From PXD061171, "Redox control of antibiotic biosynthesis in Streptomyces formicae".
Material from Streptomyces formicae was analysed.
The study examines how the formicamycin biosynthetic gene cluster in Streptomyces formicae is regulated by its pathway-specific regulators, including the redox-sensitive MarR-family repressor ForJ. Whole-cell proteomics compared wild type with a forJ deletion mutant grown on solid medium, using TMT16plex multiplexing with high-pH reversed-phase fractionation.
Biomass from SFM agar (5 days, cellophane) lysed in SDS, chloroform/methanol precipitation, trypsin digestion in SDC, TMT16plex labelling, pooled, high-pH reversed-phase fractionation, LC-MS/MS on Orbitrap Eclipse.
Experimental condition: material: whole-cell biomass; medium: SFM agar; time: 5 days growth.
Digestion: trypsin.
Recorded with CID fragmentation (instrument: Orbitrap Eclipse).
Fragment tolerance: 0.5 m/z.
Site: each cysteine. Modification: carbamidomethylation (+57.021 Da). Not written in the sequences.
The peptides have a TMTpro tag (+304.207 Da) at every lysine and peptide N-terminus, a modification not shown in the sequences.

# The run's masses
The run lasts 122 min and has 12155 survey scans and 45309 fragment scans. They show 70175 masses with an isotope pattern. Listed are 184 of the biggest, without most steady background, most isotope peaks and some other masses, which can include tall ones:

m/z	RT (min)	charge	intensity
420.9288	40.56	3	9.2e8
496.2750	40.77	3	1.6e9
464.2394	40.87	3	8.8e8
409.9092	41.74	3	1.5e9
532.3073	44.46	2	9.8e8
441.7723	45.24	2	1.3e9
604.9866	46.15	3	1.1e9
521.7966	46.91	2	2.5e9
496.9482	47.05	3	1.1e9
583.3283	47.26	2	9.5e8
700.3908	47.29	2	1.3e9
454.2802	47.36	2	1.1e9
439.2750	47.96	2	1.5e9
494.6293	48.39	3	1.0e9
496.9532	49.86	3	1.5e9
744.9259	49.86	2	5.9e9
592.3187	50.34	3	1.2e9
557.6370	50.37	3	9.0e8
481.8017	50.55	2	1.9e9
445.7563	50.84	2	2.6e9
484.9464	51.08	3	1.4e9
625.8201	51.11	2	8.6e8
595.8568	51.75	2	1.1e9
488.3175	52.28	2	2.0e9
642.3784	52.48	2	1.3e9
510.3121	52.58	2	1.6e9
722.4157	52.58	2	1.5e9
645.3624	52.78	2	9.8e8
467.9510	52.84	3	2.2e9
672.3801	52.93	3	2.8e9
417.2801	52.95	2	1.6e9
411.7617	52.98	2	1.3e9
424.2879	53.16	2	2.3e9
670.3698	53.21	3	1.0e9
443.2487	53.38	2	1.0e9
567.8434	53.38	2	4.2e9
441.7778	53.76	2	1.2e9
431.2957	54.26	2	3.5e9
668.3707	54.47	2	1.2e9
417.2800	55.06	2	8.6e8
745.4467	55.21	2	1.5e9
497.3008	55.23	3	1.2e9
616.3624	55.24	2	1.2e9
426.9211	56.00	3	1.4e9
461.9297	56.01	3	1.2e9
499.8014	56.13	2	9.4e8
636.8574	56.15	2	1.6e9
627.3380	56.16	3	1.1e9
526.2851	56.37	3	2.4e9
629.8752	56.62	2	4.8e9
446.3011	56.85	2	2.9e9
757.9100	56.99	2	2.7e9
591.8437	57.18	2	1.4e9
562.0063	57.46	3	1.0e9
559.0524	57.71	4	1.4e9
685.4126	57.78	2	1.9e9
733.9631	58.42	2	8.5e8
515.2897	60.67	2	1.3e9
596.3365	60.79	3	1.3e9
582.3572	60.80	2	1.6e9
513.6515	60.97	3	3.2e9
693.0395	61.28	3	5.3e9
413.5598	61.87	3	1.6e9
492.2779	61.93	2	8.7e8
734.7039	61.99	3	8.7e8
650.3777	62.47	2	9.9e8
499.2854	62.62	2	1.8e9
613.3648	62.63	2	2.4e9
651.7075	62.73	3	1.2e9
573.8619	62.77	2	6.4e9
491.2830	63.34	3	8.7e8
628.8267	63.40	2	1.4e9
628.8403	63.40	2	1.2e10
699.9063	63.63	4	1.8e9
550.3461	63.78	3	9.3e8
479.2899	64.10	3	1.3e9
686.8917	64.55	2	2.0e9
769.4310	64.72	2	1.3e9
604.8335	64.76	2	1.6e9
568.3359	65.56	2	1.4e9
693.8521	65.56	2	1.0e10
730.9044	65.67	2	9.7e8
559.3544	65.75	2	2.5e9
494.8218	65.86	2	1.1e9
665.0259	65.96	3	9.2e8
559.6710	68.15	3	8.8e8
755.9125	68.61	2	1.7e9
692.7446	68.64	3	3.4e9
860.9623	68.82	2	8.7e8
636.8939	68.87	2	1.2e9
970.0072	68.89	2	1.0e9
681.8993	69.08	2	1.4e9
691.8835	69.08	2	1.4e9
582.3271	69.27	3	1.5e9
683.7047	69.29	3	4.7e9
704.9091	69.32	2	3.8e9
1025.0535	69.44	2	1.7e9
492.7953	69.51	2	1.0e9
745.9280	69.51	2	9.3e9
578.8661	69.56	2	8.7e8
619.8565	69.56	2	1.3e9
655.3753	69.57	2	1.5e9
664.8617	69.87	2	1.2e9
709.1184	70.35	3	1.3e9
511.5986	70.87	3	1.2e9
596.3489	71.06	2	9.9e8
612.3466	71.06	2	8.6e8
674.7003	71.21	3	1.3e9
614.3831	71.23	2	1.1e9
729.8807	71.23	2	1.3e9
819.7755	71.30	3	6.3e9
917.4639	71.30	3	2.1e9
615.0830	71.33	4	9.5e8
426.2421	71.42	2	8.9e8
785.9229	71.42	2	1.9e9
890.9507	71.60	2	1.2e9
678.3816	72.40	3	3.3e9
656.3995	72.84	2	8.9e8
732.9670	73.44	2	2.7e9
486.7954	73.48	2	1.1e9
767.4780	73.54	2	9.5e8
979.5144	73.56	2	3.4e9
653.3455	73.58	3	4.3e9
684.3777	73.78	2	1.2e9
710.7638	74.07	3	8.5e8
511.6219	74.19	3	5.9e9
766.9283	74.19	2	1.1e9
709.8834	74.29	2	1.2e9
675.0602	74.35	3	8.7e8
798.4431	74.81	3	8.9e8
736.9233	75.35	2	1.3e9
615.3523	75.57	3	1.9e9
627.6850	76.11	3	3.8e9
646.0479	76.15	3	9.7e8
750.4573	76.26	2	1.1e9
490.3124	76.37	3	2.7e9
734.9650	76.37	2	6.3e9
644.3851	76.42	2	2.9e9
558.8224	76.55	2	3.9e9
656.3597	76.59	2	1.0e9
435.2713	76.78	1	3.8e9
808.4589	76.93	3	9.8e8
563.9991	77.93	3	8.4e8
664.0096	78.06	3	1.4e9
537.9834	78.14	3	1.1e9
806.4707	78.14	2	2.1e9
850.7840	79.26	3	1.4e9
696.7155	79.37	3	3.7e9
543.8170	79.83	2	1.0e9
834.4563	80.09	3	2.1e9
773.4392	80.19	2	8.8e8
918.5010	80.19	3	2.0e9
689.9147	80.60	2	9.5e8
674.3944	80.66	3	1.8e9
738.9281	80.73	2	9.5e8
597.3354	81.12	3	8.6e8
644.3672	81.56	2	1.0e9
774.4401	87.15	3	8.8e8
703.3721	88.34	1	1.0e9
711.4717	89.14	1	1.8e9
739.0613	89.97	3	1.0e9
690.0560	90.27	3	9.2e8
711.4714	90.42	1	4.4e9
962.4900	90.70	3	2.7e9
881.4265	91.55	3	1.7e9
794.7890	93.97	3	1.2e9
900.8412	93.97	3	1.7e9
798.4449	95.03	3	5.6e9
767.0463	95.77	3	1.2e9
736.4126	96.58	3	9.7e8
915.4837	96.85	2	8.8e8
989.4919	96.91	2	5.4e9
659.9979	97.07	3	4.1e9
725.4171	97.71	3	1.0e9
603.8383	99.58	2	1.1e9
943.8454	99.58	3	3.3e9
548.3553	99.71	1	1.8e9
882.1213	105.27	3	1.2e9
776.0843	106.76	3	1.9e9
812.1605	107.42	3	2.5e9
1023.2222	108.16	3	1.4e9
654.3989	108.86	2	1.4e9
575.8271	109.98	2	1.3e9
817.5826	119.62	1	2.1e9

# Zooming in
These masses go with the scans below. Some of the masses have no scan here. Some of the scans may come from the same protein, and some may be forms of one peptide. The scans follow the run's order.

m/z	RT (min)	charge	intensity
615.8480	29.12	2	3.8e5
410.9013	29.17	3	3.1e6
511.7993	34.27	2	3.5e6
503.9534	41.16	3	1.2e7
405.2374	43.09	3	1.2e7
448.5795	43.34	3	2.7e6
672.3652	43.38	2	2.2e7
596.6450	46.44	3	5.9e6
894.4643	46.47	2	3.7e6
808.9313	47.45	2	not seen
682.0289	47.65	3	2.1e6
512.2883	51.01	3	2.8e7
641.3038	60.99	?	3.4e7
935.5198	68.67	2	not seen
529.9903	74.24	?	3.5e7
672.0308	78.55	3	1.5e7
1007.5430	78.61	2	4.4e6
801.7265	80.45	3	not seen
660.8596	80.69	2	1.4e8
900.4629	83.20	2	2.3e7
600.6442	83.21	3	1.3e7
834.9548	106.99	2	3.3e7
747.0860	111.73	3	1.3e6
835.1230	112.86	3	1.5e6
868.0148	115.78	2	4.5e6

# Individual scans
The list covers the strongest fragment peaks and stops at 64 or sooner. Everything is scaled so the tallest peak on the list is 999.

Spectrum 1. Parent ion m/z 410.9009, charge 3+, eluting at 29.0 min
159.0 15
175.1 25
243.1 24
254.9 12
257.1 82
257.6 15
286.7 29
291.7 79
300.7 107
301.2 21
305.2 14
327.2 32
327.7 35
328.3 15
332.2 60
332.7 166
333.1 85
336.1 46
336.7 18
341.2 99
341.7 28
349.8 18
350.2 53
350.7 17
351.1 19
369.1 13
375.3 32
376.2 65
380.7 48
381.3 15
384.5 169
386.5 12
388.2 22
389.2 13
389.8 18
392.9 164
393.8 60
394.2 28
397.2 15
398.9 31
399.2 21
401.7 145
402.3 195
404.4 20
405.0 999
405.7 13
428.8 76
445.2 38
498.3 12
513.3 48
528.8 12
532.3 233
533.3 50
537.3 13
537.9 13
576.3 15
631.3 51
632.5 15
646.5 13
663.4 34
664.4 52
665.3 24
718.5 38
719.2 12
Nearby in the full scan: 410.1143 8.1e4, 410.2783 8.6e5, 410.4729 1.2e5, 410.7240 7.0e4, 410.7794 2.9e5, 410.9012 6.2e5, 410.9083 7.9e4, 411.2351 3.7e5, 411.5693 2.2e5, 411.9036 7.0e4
Best hit: AHSVSGNVR 99%
Peak assignments:
y1	175.1
y3	388.2
y4	445.2
y5	532.3
y6	631.3
y7	718.5
b1	376.2
b2	513.3
b3(2+)	300.7
b4(2+)	350.2
b4-H2O(2+)	341.2
b2(2+) or y2-NH3	257.1
parent-H2O(3+)	405.0
y5 13C	533.3
y6 13C	632.5

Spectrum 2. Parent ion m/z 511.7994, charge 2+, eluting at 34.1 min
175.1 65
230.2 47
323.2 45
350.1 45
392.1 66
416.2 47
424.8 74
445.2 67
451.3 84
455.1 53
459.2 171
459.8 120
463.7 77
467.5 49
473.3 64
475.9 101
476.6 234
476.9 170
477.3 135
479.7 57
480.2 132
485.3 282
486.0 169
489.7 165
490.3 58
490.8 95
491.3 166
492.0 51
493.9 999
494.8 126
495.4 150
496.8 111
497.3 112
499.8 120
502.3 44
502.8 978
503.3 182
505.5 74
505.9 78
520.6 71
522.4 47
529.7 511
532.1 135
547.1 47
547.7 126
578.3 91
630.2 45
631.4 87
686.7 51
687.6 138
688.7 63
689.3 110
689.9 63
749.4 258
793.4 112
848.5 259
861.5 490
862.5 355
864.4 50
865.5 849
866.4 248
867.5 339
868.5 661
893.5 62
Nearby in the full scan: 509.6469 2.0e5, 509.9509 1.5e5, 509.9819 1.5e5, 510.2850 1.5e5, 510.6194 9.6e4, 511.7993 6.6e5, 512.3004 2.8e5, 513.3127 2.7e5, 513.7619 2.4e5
Compared with scan 1, the neutral mass is about 208.10 Da lighter. The peaks in common include scan 1's y1, y4, y5 and y6.
Best hit: SVSGNVR 60%
Peak assignments:
y1	175.1
y4	445.2
y5	532.1
y6	631.4
b1	392.1
b2	491.3
b3	578.3
b5	749.4
b6	848.5
b2-H2O	473.3
parent-H2O(2+)	502.8

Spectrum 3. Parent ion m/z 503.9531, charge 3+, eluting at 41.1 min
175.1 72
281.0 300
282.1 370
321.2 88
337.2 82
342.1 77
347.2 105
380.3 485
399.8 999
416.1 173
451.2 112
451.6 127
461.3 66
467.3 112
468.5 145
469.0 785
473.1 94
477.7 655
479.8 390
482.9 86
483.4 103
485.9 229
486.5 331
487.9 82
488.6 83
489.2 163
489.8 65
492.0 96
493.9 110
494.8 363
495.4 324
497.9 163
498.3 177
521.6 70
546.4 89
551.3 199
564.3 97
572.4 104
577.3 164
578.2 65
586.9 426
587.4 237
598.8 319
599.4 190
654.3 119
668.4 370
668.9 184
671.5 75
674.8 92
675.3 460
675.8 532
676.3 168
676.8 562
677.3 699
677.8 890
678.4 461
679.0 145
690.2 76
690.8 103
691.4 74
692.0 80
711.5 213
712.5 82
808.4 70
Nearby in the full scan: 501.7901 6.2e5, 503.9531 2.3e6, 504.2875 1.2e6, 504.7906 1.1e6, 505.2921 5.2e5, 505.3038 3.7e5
Best hit: RQLGSSPAAYR 98%
Peak assignments:
y1	175.1
y5	577.3
y8	808.4
b4(2+)	380.3
b6(2+)	467.3
b8(2+)	551.3
b9(2+)	586.9
b10(2+)	668.4
y2-NH3	321.2
b2-NH3	572.4
parent-H2O(3+)	498.3
y5 13C	578.2

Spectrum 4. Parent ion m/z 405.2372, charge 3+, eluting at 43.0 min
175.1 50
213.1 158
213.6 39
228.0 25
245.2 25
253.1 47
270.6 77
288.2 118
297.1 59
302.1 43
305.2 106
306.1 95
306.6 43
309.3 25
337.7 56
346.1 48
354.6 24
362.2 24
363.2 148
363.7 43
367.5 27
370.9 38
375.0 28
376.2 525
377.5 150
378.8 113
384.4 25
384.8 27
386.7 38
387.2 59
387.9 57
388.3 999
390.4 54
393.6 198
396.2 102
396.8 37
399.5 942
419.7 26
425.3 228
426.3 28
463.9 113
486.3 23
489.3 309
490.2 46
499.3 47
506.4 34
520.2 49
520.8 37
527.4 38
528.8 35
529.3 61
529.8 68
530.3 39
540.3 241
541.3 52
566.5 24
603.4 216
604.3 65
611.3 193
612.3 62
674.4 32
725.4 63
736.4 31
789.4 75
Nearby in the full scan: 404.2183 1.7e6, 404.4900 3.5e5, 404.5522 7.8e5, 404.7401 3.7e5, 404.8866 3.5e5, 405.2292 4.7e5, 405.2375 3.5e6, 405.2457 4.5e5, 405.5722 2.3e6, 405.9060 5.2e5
Best hit: AINADHIR 98%
Peak assignments:
y2	288.2
y3	425.3
y3(2+)	213.1
y4	540.3
y4(2+)	270.6
y5	611.3
y6	725.4
y6(2+)	363.2
y7(2+)	419.7
b1	376.2
b2	489.3
b3	603.4
b4	674.4
b5	789.4
b6(2+)	463.9
parent-H2O(3+)	399.5
y3 13C	426.3
b2 13C	490.2
y4 13C	541.3
b3 13C	604.3
y5 13C	612.3

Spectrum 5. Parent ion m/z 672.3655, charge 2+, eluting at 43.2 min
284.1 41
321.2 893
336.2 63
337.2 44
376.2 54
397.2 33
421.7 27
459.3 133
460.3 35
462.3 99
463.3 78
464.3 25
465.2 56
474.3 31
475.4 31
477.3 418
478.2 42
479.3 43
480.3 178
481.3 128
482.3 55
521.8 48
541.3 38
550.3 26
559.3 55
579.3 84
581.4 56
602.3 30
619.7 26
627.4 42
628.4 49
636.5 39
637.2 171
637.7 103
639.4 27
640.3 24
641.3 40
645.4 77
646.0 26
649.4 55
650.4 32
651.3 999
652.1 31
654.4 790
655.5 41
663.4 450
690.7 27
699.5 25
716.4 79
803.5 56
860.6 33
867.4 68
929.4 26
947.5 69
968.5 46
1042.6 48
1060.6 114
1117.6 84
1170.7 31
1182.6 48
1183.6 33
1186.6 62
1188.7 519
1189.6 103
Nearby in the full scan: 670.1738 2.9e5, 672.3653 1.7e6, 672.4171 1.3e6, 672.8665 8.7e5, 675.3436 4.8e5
Best hit: ATPAASGSLGAH 99%
Peak assignments:
y3	284.1
y4	397.2
y6	541.3
y10	867.4
y11	968.5
b1	376.2
b2	477.3
b4	645.4
b5	716.4
b6	803.5
b7	860.6
b8	947.5
b9	1060.6
b10	1117.6
b11	1188.7
b2-H2O	459.3
b4-H2O	627.4
b8-H2O	929.4
b9-H2O	1042.6
b11-H2O	1170.7
parent-H2O(2+)	663.4
b2 13C	478.2
b11 13C	1189.6

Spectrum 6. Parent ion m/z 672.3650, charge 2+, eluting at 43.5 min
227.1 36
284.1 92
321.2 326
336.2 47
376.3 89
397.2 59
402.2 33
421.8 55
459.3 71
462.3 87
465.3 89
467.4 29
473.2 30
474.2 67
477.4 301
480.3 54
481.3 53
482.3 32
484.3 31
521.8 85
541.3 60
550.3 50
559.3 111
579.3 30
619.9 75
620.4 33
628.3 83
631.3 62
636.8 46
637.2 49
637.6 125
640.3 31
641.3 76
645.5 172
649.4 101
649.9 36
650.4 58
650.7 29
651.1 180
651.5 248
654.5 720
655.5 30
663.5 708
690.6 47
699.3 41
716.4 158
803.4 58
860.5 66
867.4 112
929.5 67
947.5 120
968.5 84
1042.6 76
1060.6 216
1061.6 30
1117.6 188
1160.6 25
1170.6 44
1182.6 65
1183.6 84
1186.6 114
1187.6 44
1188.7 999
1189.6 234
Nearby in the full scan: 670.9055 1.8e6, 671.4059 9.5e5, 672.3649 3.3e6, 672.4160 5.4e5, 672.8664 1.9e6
Same precursor as scan 5 and at about the same time. Shared peaks include that scan's b9, b10, b11, y3, y4, y6, y10 and y11.
Best hit: ATPAASGSLGAH 99%
Peak assignments:
y2	227.1
y3	284.1
y4	397.2
y5	484.3
y6	541.3
y7	628.3
y8	699.3
y10	867.4
y11	968.5
b1	376.3
b2	477.4
b4	645.5
b5	716.4
b6	803.4
b7	860.5
b8	947.5
b9	1060.6
b10	1117.6
b11	1188.7
b2-H2O	459.3
b8-H2O	929.5
b9-H2O	1042.6
b11-H2O	1170.6
parent-H2O(2+)	663.5
b9 13C	1061.6
b11 13C	1189.6

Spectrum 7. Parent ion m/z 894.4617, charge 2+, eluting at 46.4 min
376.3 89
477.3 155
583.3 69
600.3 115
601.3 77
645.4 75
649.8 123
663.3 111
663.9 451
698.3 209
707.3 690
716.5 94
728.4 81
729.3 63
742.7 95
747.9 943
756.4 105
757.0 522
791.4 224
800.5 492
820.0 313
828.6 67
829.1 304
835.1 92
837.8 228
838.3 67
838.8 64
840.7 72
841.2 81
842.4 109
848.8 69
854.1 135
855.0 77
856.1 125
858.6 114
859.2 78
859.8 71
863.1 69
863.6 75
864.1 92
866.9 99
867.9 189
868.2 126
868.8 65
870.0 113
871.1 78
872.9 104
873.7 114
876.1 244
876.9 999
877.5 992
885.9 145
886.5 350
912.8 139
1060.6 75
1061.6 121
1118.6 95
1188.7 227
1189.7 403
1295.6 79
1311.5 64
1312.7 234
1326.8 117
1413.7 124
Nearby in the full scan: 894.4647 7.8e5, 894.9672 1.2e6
Compared with scan 5, this peptide measures about 444.19 Da heavier. Recurring here: that scan's b2, b4, b5, b9 and b11. Moved by the same mass: that scan's y3 to 728.4 (y8 here), y4 to 841.2 (y9 here), y10 to 1311.5 (y15 here).
Best hit: ATPAASGSLGAHSVSGN 99%
Peak assignments:
y6	600.3
y8	728.4
y9	841.2
y15	1311.5
b2	477.3
b4	645.4
b5	716.5
b9	1060.6
b11	1188.7
b12(2+)	663.9
b14(2+)	756.4
b16(2+)	828.6
y6-NH3	583.3
b5-H2O	698.3
b7-H2O	842.4
b1 or y4	376.3
y16(2+) or b13(2+)	707.3

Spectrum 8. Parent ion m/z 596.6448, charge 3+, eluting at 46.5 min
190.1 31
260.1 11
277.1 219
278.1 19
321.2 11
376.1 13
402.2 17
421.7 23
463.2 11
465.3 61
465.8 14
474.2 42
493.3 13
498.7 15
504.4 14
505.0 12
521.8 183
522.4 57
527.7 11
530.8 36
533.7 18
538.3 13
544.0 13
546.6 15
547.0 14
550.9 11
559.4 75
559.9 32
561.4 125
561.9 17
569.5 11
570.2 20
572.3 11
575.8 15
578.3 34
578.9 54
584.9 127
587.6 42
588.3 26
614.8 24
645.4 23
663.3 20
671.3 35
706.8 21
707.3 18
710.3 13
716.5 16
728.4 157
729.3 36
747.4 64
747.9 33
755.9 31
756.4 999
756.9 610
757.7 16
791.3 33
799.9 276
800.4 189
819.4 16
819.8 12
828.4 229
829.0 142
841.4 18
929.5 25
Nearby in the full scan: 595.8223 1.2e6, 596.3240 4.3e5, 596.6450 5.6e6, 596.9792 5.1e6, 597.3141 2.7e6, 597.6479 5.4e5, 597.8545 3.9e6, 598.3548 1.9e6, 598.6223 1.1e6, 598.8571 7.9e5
The same neutral mass as scan 7, in a different charge state and at about the same time. Recurring here: scan 7's b4, b14(2+), b16(2+) and y8.
Best hit: ATPAASGSLGAHSVSGN 99%
Peak assignments:
y2	190.1
y3	277.1
y7	671.3
y8	728.4
b4	645.4
b8(2+)	474.2
b9(2+)	530.8
b10(2+)	559.4
b12(2+)	663.3
b14(2+)	756.4
b15(2+)	799.9
b16(2+)	828.4
b8-H2O	929.5
b9-H2O(2+)	521.8
b14-H2O(2+)	747.4
y8 13C	729.3

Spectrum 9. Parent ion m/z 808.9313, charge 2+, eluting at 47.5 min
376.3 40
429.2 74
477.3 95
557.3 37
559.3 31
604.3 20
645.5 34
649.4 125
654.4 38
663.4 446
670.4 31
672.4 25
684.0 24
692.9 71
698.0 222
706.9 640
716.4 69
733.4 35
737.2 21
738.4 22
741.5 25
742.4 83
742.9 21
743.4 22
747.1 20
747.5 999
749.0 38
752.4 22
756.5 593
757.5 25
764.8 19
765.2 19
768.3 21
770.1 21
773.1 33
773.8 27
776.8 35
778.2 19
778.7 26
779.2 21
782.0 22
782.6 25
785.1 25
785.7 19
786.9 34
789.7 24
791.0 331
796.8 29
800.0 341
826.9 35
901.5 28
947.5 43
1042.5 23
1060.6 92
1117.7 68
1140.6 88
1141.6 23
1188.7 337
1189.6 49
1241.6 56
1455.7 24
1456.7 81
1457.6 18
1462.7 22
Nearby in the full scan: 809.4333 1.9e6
Compared with scan 7, the neutral mass is about 171.06 Da lighter. Recurring here: that scan's b2, b4, b5, b9, b11, b12(2+) and b14(2+). Moved by the same mass: that scan's y6 to 429.2 (y4 here), y8 to 557.3 (y6 here), y9 to 670.4 (y7 here), y15 to 1140.6 (y13 here).
Best hit: ATPAASGSLGAHSVS 99%
Peak assignments:
y4	429.2
y6	557.3
y7	670.4
y10	901.5
y13	1140.6
y14	1241.6
b1	376.3
b2	477.3
b4	645.5
b5	716.4
b8	947.5
b9	1060.6
b10	1117.7
b11	1188.7
b12(2+)	663.4
b13(2+)	706.9
b14(2+)	756.5
b9-H2O	1042.5
b13-H2O(2+)	698.0
b14-H2O(2+)	747.5
parent-H2O(2+)	800.0
y13 13C	1141.6
b11 13C	1189.6

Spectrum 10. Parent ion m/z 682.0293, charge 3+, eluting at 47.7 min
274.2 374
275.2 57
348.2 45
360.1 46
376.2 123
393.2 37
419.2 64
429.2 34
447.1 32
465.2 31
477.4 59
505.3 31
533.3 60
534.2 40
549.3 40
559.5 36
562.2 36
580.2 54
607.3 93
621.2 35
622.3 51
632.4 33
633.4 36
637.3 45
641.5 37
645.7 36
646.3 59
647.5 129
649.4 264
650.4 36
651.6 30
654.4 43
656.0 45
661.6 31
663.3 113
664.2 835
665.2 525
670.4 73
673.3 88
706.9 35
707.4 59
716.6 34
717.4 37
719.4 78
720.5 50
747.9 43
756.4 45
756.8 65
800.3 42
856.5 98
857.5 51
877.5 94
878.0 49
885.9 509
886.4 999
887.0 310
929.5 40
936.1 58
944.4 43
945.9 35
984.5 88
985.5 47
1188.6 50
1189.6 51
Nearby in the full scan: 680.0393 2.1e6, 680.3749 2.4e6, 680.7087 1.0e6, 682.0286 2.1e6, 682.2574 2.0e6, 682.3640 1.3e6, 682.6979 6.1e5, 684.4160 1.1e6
Against scan 8, this peptide measures about 256.15 Da heavier. Recurring here: scan 8's b12(2+) and b14(2+). Shifted by that mass: that scan's y3 to 533.3 (y5 here), y8 to 984.5 (y10 here).
Best hit: ATPAASGSLGAHSVSGN[+0.9840]VR 99%
Peak assignments:
y2	274.2
y5	533.3
y6	632.4
y7	719.4
y8	856.5
y10	984.5
y11(2+)	549.3
b1	376.2
b2	477.4
b5	716.6
b12(2+)	663.3
b13(2+)	706.9
b14(2+)	756.4
b17(2+)	886.4
b8-H2O	929.5
y8 13C	857.5
y10 13C	985.5

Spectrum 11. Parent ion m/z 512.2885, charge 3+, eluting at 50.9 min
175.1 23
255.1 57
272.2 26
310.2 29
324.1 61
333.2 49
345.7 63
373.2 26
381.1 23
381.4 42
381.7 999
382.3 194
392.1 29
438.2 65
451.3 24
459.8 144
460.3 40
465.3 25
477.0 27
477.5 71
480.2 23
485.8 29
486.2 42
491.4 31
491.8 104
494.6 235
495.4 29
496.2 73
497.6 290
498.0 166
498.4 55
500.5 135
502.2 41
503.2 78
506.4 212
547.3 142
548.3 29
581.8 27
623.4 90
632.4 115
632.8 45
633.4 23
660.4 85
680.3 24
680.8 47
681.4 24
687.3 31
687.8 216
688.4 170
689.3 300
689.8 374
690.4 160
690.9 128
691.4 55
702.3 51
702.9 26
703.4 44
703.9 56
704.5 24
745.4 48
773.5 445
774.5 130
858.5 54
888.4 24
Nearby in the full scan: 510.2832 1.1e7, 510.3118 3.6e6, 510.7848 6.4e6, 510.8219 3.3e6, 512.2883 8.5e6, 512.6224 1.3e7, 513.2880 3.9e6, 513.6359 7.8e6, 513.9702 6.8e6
Best hit: RGEDLLSSTPR 99%
Peak assignments:
y1	175.1
y2	272.2
y3	373.2
y4	460.3
y5	547.3
y6	660.4
y7	773.5
y8	888.4
b4(2+)	381.7
b5(2+)	438.2
b6(2+)	494.6
b8(2+)	581.8
b9(2+)	632.4
b4-NH3	745.4
b9-H2O(2+)	623.4
y9-H2O(2+) or b2-H2O	500.5
parent-H2O(3+)	506.4
y5 13C	548.3
y7 13C	774.5

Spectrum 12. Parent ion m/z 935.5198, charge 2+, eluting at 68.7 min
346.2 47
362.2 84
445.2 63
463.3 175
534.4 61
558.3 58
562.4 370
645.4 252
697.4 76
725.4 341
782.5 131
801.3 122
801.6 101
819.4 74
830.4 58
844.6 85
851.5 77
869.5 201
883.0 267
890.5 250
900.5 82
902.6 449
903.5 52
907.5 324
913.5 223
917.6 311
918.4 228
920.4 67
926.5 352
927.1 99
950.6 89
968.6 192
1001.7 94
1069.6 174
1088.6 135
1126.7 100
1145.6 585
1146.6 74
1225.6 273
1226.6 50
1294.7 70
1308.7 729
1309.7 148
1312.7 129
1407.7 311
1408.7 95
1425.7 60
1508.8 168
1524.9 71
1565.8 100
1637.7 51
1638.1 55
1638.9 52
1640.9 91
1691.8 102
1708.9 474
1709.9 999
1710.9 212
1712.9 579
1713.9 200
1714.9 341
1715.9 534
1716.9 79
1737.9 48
Best hit: GTVYGSVTGVSIVNGR 99%
Peak assignments:
y3	346.2
y5	558.3
y6	645.4
y8	801.3
y9	902.6
y10	1001.7
y11	1088.6
y12	1145.6
y13	1308.7
y14	1407.7
y15	1508.8
b1	362.2
b2	463.3
b3	562.4
b4	725.4
b5	782.5
b6	869.5
b7	968.6
b8	1069.6
b9	1126.7
b10	1225.6
b11	1312.7
b12	1425.7
b13	1524.9
b14	1638.9
b6-H2O	851.5
b7-H2O	950.6
b11-H2O	1294.7
a3	534.4
a4	697.4
parent-H2O(2+)	926.5
y9 13C	903.5
y12 13C	1146.6
b10 13C	1226.6
y13 13C	1309.7
y14 13C	1408.7

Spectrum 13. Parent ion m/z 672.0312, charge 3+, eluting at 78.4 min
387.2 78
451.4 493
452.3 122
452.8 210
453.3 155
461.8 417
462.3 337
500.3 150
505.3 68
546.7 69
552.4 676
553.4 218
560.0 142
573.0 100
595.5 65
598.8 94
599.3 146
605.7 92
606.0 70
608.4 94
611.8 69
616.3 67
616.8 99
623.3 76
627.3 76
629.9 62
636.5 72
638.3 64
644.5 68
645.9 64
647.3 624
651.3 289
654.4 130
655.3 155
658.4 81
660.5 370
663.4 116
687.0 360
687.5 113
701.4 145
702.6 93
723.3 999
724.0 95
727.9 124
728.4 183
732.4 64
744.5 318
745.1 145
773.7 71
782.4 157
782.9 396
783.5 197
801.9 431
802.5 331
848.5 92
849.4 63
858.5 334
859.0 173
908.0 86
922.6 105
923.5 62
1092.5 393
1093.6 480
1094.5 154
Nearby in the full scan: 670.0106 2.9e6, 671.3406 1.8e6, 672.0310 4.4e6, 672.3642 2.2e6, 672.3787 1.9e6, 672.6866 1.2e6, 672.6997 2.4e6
Best hit: AEPVFDEPSWTK 99%
Peak assignments:
y1	451.4
y2	552.4
y5	922.6
y5(2+)	461.8
b2	505.3
b4	701.4
b5	848.5
b7	1092.5
b7(2+)	546.7
b8(2+)	595.5
b11(2+)	782.4
b9-H2O(2+)	629.9
y1 13C	452.3
y2 13C	553.4
b5 13C	849.4
y5 13C	923.5

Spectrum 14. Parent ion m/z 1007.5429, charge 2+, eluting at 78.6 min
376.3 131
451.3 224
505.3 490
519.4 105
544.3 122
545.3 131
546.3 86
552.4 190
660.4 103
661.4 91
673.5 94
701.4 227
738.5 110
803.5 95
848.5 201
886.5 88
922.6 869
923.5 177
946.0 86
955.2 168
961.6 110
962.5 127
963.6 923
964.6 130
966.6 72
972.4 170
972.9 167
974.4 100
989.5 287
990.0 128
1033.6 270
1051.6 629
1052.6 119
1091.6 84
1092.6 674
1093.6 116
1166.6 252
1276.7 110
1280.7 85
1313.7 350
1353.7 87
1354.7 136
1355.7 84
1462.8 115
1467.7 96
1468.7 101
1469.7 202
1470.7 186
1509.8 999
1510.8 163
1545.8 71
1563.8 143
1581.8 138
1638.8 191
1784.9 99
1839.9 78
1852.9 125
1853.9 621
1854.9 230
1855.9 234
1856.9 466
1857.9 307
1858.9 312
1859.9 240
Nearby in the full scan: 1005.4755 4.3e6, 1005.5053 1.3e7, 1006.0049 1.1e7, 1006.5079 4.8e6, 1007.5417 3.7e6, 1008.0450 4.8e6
The same neutral mass as scan 13, at another charge and at about the same time. Shared peaks include scan 13's b2, b4, b5, b7, y1, y2 and y5.
Best hit: AEPVFDEPSWTK 99%
Peak assignments:
y1	451.3
y2	552.4
y3	738.5
y5	922.6
y6	1051.6
y7	1166.6
y8	1313.7
y10	1509.8
y11	1638.8
b1	376.3
b2	505.3
b4	701.4
b5	848.5
b6	963.6
b7	1092.6
b9	1276.7
b10	1462.8
b11	1563.8
y6-H2O	1033.6
b11-H2O	1545.8
a4	673.5
y5 13C	923.5
b6 13C	964.6
y6 13C	1052.6
b7 13C	1093.6
y10 13C	1510.8

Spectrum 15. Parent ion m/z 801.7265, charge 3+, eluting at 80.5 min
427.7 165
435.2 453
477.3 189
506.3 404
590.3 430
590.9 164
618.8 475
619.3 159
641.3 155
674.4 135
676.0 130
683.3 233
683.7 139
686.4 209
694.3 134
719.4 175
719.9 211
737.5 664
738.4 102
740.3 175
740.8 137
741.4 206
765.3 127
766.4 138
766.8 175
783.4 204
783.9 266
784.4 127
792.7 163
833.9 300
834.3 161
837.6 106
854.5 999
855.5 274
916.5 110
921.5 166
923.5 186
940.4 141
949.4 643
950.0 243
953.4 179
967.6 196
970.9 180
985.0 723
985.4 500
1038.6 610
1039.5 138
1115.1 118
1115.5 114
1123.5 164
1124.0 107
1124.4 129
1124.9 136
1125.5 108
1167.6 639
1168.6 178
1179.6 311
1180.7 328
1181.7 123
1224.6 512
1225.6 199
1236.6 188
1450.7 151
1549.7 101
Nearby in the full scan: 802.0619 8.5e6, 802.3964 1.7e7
Best hit: LGFDWDEGPEVGGPHAPYR 99%
Peak assignments:
y3	435.2
y4	506.3
y6	740.3
y8	854.5
y9	953.4
y9(2+)	477.3
y11	1179.6
y11(2+)	590.3
y12	1236.6
y12(2+)	618.8
y13(2+)	683.3
y14(2+)	740.8
y15(2+)	833.9
b4	737.5
b5	923.5
b6	1038.6
b7	1167.6
b8	1224.6
b10	1450.7
b11	1549.7
b15(2+)	949.4
b16(2+)	985.0
b18(2+)	1115.1
y13-H2O(2+)	674.4
b4-H2O	719.4
b11-H2O(2+)	766.4
b4 13C	738.4
y8 13C	855.5
b6 13C	1039.5
b7 13C	1168.6
b8 13C	1225.6

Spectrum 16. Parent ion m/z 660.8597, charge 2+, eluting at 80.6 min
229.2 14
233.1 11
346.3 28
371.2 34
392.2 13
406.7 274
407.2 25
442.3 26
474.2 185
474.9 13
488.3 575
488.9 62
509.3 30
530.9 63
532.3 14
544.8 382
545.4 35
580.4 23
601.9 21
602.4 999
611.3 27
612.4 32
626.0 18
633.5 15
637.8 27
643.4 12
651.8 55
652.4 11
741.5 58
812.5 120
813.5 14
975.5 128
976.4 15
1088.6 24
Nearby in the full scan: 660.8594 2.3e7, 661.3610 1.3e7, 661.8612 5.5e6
Best hit: HGLEAYLDV 99%
Peak assignments:
y2	233.1
y3	346.3
y4	509.3
y5	580.4
b1	442.3
b3	612.4
b4	741.5
b4(2+)	371.2
b5	812.5
b5(2+)	406.7
b6	975.5
b6(2+)	488.3
b7	1088.6
b7(2+)	544.8
b8(2+)	602.4
parent-H2O(2+)	651.8
b5 13C	813.5
b6 13C	976.4

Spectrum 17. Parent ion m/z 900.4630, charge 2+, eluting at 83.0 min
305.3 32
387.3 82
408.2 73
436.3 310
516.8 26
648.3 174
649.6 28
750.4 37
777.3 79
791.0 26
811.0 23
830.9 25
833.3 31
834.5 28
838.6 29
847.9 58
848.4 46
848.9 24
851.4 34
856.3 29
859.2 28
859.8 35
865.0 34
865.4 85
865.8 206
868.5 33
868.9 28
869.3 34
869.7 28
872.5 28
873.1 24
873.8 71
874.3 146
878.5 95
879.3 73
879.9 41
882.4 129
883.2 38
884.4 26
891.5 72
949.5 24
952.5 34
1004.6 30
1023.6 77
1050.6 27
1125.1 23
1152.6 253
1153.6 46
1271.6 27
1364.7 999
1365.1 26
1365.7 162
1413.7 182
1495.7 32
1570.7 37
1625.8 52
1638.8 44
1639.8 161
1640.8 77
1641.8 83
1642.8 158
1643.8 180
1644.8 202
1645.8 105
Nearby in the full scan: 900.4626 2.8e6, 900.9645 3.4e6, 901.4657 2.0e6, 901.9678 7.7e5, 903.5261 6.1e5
Best hit: MPDEATTFTDLVR 99%
Peak assignments:
y3	387.3
y6	750.4
y7	851.4
y8	952.5
y9	1023.6
y10	1152.6
y12	1364.7
b1	436.3
b3	648.3
b4	777.3
b5	848.4
b6	949.5
b7	1050.6
b10	1413.7
b12	1625.8
a1	408.2
parent-H2O(2+)	891.5
y10 13C	1153.6

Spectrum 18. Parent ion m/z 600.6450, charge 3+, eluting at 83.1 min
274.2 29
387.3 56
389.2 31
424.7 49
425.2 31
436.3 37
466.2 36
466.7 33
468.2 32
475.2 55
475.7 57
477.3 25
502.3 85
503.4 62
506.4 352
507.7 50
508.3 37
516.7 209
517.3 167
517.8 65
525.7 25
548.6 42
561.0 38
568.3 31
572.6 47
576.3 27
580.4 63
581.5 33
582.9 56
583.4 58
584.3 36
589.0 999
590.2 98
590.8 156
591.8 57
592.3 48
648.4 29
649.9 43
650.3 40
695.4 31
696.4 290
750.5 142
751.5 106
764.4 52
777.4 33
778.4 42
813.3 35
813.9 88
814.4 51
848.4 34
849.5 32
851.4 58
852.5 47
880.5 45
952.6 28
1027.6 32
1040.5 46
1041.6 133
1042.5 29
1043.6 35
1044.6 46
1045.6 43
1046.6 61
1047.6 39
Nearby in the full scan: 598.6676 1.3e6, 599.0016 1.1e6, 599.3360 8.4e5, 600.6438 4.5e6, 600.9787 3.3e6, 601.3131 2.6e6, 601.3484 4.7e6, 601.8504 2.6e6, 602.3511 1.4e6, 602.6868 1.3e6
Same neutral mass as scan 17, at another charge and at about the same time. The peaks in common include scan 17's b1, b3, b4, b5, y3, y6, y7 and y8.
Best hit: MPDEATTFTDLVR 90%
Peak assignments:
y2	274.2
y3	387.3
y4	502.3
y6	750.5
y7	851.4
y8	952.6
b1	436.3
b3	648.4
b4	777.4
b5	848.4
b12(2+)	813.9
b7-H2O(2+)	516.7

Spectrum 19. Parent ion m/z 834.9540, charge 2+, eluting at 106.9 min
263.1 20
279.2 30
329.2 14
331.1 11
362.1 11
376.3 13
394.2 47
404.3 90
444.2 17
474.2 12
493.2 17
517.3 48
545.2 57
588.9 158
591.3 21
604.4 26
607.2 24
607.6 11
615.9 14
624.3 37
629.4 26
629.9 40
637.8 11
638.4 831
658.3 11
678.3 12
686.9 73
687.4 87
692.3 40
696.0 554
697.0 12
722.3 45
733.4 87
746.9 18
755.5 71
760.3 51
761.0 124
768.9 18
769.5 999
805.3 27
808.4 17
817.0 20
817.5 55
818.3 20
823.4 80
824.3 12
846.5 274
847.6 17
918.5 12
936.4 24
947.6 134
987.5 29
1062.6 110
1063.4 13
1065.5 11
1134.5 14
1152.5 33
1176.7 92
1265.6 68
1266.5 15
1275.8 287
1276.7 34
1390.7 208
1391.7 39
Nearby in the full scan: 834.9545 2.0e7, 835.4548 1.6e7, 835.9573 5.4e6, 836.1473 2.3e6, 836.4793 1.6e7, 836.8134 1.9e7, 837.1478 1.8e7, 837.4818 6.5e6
Best hit: VLSEITDNVDFL 99%
Peak assignments:
y2	279.2
y3	394.2
y5	607.2
y6	722.3
y7	823.4
y8	936.4
y10	1152.5
y11	1265.6
b1	404.3
b2	517.3
b3	604.4
b4	733.4
b5	846.5
b6	947.6
b7	1062.6
b8	1176.7
b9	1275.8
b10	1390.7
y7-H2O	805.3
y7 13C	824.3
b5 13C	847.6
b7 13C	1063.4
y11 13C	1266.5
b9 13C	1276.7
b10 13C	1391.7

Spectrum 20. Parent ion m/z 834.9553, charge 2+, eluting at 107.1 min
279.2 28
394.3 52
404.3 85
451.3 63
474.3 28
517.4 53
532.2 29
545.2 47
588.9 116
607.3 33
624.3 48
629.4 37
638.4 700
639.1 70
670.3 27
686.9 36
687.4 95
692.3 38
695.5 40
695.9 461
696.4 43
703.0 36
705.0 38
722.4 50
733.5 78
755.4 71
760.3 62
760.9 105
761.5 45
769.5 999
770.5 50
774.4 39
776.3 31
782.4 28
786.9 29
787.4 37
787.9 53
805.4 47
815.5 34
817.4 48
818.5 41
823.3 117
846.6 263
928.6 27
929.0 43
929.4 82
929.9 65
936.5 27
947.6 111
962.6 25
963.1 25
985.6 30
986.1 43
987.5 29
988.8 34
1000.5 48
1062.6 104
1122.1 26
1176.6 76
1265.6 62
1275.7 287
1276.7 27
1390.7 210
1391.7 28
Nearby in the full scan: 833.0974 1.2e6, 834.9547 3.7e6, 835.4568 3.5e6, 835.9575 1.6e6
Same precursor as scan 19 and at about the same time. Shared peaks include that scan's b10, y2, y3, y5, y6, y7, y8 and y11.
Best hit: VLSEITDNVDFL 99%
Peak assignments:
y2	279.2
y3	394.3
y5	607.3
y6	722.4
y7	823.3
y8	936.5
y11	1265.6
b1	404.3
b2	517.4
b4	733.5
b5	846.6
b6	947.6
b7	1062.6
b8	1176.6
b9	1275.7
b10	1390.7
y7-H2O	805.4
b6-H2O	929.4
b9 13C	1276.7
b10 13C	1391.7

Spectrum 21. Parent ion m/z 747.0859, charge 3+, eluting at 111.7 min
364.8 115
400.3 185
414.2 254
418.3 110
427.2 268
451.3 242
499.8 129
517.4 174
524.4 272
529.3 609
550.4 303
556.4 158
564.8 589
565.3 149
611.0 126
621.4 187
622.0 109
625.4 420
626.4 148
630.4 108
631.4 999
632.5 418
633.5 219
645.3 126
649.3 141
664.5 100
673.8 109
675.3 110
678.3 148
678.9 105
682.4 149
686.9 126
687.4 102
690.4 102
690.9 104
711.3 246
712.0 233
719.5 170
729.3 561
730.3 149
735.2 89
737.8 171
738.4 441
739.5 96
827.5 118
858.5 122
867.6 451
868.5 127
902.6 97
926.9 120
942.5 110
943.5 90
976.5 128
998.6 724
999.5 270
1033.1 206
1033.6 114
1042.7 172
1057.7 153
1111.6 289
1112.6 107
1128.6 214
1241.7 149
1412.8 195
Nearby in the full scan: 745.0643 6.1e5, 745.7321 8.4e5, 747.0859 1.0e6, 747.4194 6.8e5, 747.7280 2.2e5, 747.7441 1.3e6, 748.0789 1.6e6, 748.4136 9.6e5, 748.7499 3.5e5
Best hit: LVNPVDDALMEITHVLR 99%
Peak assignments:
y4	524.4
y5	625.4
y6	738.4
y7	867.6
y8	998.6
y8(2+)	499.8
y9	1111.6
y9(2+)	556.4
y11(2+)	649.3
y12	1412.8
b1	418.3
b2	517.4
b3	631.4
b5	827.5
b6	942.5
b7	1057.7
b7(2+)	529.3
b8	1128.6
b8(2+)	564.8
b9	1241.7
b9(2+)	621.4
b10(2+)	686.9
b13(2+)	858.5
b14(2+)	926.9
b15(2+)	976.5
b16(2+)	1033.1
y5 13C	626.4
b3 13C	632.5
y6 13C	739.5
y7 13C	868.5
y8 13C	999.5
y9 13C	1112.6

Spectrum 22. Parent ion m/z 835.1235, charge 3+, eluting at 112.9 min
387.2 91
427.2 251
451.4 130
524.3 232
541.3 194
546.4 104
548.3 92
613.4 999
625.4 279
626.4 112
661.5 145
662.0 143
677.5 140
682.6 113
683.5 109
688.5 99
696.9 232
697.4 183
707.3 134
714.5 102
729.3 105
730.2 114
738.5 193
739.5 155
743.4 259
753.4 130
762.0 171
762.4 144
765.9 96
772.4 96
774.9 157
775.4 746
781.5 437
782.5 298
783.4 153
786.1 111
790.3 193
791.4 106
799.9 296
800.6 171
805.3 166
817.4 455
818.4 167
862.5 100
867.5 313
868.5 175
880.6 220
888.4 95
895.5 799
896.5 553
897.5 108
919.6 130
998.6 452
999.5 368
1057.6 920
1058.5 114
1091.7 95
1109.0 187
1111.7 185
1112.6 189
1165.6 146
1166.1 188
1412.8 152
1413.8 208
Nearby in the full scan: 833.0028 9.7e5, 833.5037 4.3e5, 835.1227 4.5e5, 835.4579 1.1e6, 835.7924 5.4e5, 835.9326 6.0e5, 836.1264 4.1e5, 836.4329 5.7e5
Compared with scan 21, this peptide measures about 264.11 Da heavier. Shared peaks include that scan's y4, y5, y6, y7, y8, y9 and y12. Shifted by that mass, divided by the ion's charge: scan 21's b2 to 781.5 (b4 here), b3 to 895.5 (b5 here), b5 to 1091.7 (b7 here), b7(2+) to 661.5 (b9(2+) here), b8(2+) to 696.9 (b10(2+) here).
Best hit: YTLVNPVDDALMEITHVLR 99%
Peak assignments:
y3	387.2
y4	524.3
y5	625.4
y6	738.5
y7	867.5
y8	998.6
y9	1111.7
y12	1412.8
b4	781.5
b5	895.5
b7	1091.7
b9(2+)	661.5
b10(2+)	696.9
b11(2+)	753.4
a2	541.3
y5 13C	626.4
y7 13C	868.5
b5 13C	896.5

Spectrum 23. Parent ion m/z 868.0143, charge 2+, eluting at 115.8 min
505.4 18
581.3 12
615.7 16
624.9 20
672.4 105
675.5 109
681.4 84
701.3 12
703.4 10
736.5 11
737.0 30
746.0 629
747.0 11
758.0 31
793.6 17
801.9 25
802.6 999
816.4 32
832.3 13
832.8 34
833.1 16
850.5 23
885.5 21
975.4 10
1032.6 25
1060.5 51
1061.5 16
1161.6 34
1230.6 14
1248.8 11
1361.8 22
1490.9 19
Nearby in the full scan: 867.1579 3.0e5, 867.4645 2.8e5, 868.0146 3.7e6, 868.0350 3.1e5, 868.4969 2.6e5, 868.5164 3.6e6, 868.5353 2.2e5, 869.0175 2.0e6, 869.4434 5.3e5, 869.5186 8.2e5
Best hit: TVGLPLFESLEIL 90%
Peak assignments:
y7	850.5
y9	1060.5
b4	675.5
b6	885.5
b7	1032.6
b8	1161.6
b10	1361.8
b11	1490.9
y9 13C	1061.5

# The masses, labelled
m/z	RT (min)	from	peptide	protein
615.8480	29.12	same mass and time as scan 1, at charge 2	AHSVSGNVR	DUF4097 domain-containing protein (A0A291Q7X3)
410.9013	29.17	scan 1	AHSVSGNVR	DUF4097 domain-containing protein (A0A291Q7X3)
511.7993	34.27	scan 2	SVSGNVR (uncertain)	DUF4097 domain-containing protein (A0A291Q7X3), if the peptide is right
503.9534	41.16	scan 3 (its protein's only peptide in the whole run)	RQLGSSPAAYR	Transcriptional regulator, AraC family (A0A291Q826) (rests on one peptide)
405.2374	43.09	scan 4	AINADHIR	gltX
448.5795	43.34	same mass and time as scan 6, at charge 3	ATPAASGSLGAH	DUF4097 domain-containing protein (A0A291Q7X3)
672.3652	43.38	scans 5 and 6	ATPAASGSLGAH	DUF4097 domain-containing protein (A0A291Q7X3)
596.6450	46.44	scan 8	ATPAASGSLGAHSVSGN	DUF4097 domain-containing protein (A0A291Q7X3)
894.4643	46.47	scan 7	ATPAASGSLGAHSVSGN	DUF4097 domain-containing protein (A0A291Q7X3)
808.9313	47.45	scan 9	ATPAASGSLGAHSVS	DUF4097 domain-containing protein (A0A291Q7X3)
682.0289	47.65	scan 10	ATPAASGSLGAHSVSGN[+0.9840]VR	DUF4097 domain-containing protein (A0A291Q7X3)
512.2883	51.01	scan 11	RGEDLLSSTPR	gltX
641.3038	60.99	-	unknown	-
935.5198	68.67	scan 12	GTVYGSVTGVSIVNGR	DUF4097 domain-containing protein (A0A291Q7X3)
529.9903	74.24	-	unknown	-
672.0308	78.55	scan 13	AEPVFDEPSWTK	gltX
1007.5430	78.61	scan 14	AEPVFDEPSWTK	gltX
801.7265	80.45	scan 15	LGFDWDEGPEVGGPHAPYR	gltX
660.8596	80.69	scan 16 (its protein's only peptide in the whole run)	HGLEAYLDV	Aldehyde dehydrogenase (A0A291QF28) (rests on one peptide)
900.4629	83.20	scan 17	MPDEATTFTDLVR	gltX
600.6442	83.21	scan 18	MPDEATTFTDLVR	gltX
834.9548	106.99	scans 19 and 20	VLSEITDNVDFL	gltX
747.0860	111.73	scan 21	LVNPVDDALMEITHVLR	gltX
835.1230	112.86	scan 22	YTLVNPVDDALMEITHVLR	gltX
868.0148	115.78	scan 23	TVGLPLFESLEIL	gltX

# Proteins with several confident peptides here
- Scans 1, 5, 6, 7, 8, 9, 10 and 12: 6 peptides of DUF4097 domain-containing protein (KY5_2565, A0A291Q7X3). These scans cover residues 91-106 and 218-236 of its 257 residues. Scan 2 may belong here too.
- Scans 4, 11, 13, 14, 15, 17, 18, 19, 20, 21, 22 and 23: 9 peptides of Glutamate--tRNA ligase (gltX, A0A291QH24). These scans cover residues 68-86, 161-173, 197-225, 327-334, 379-390, 393-404 and 462-474 of its 492 residues.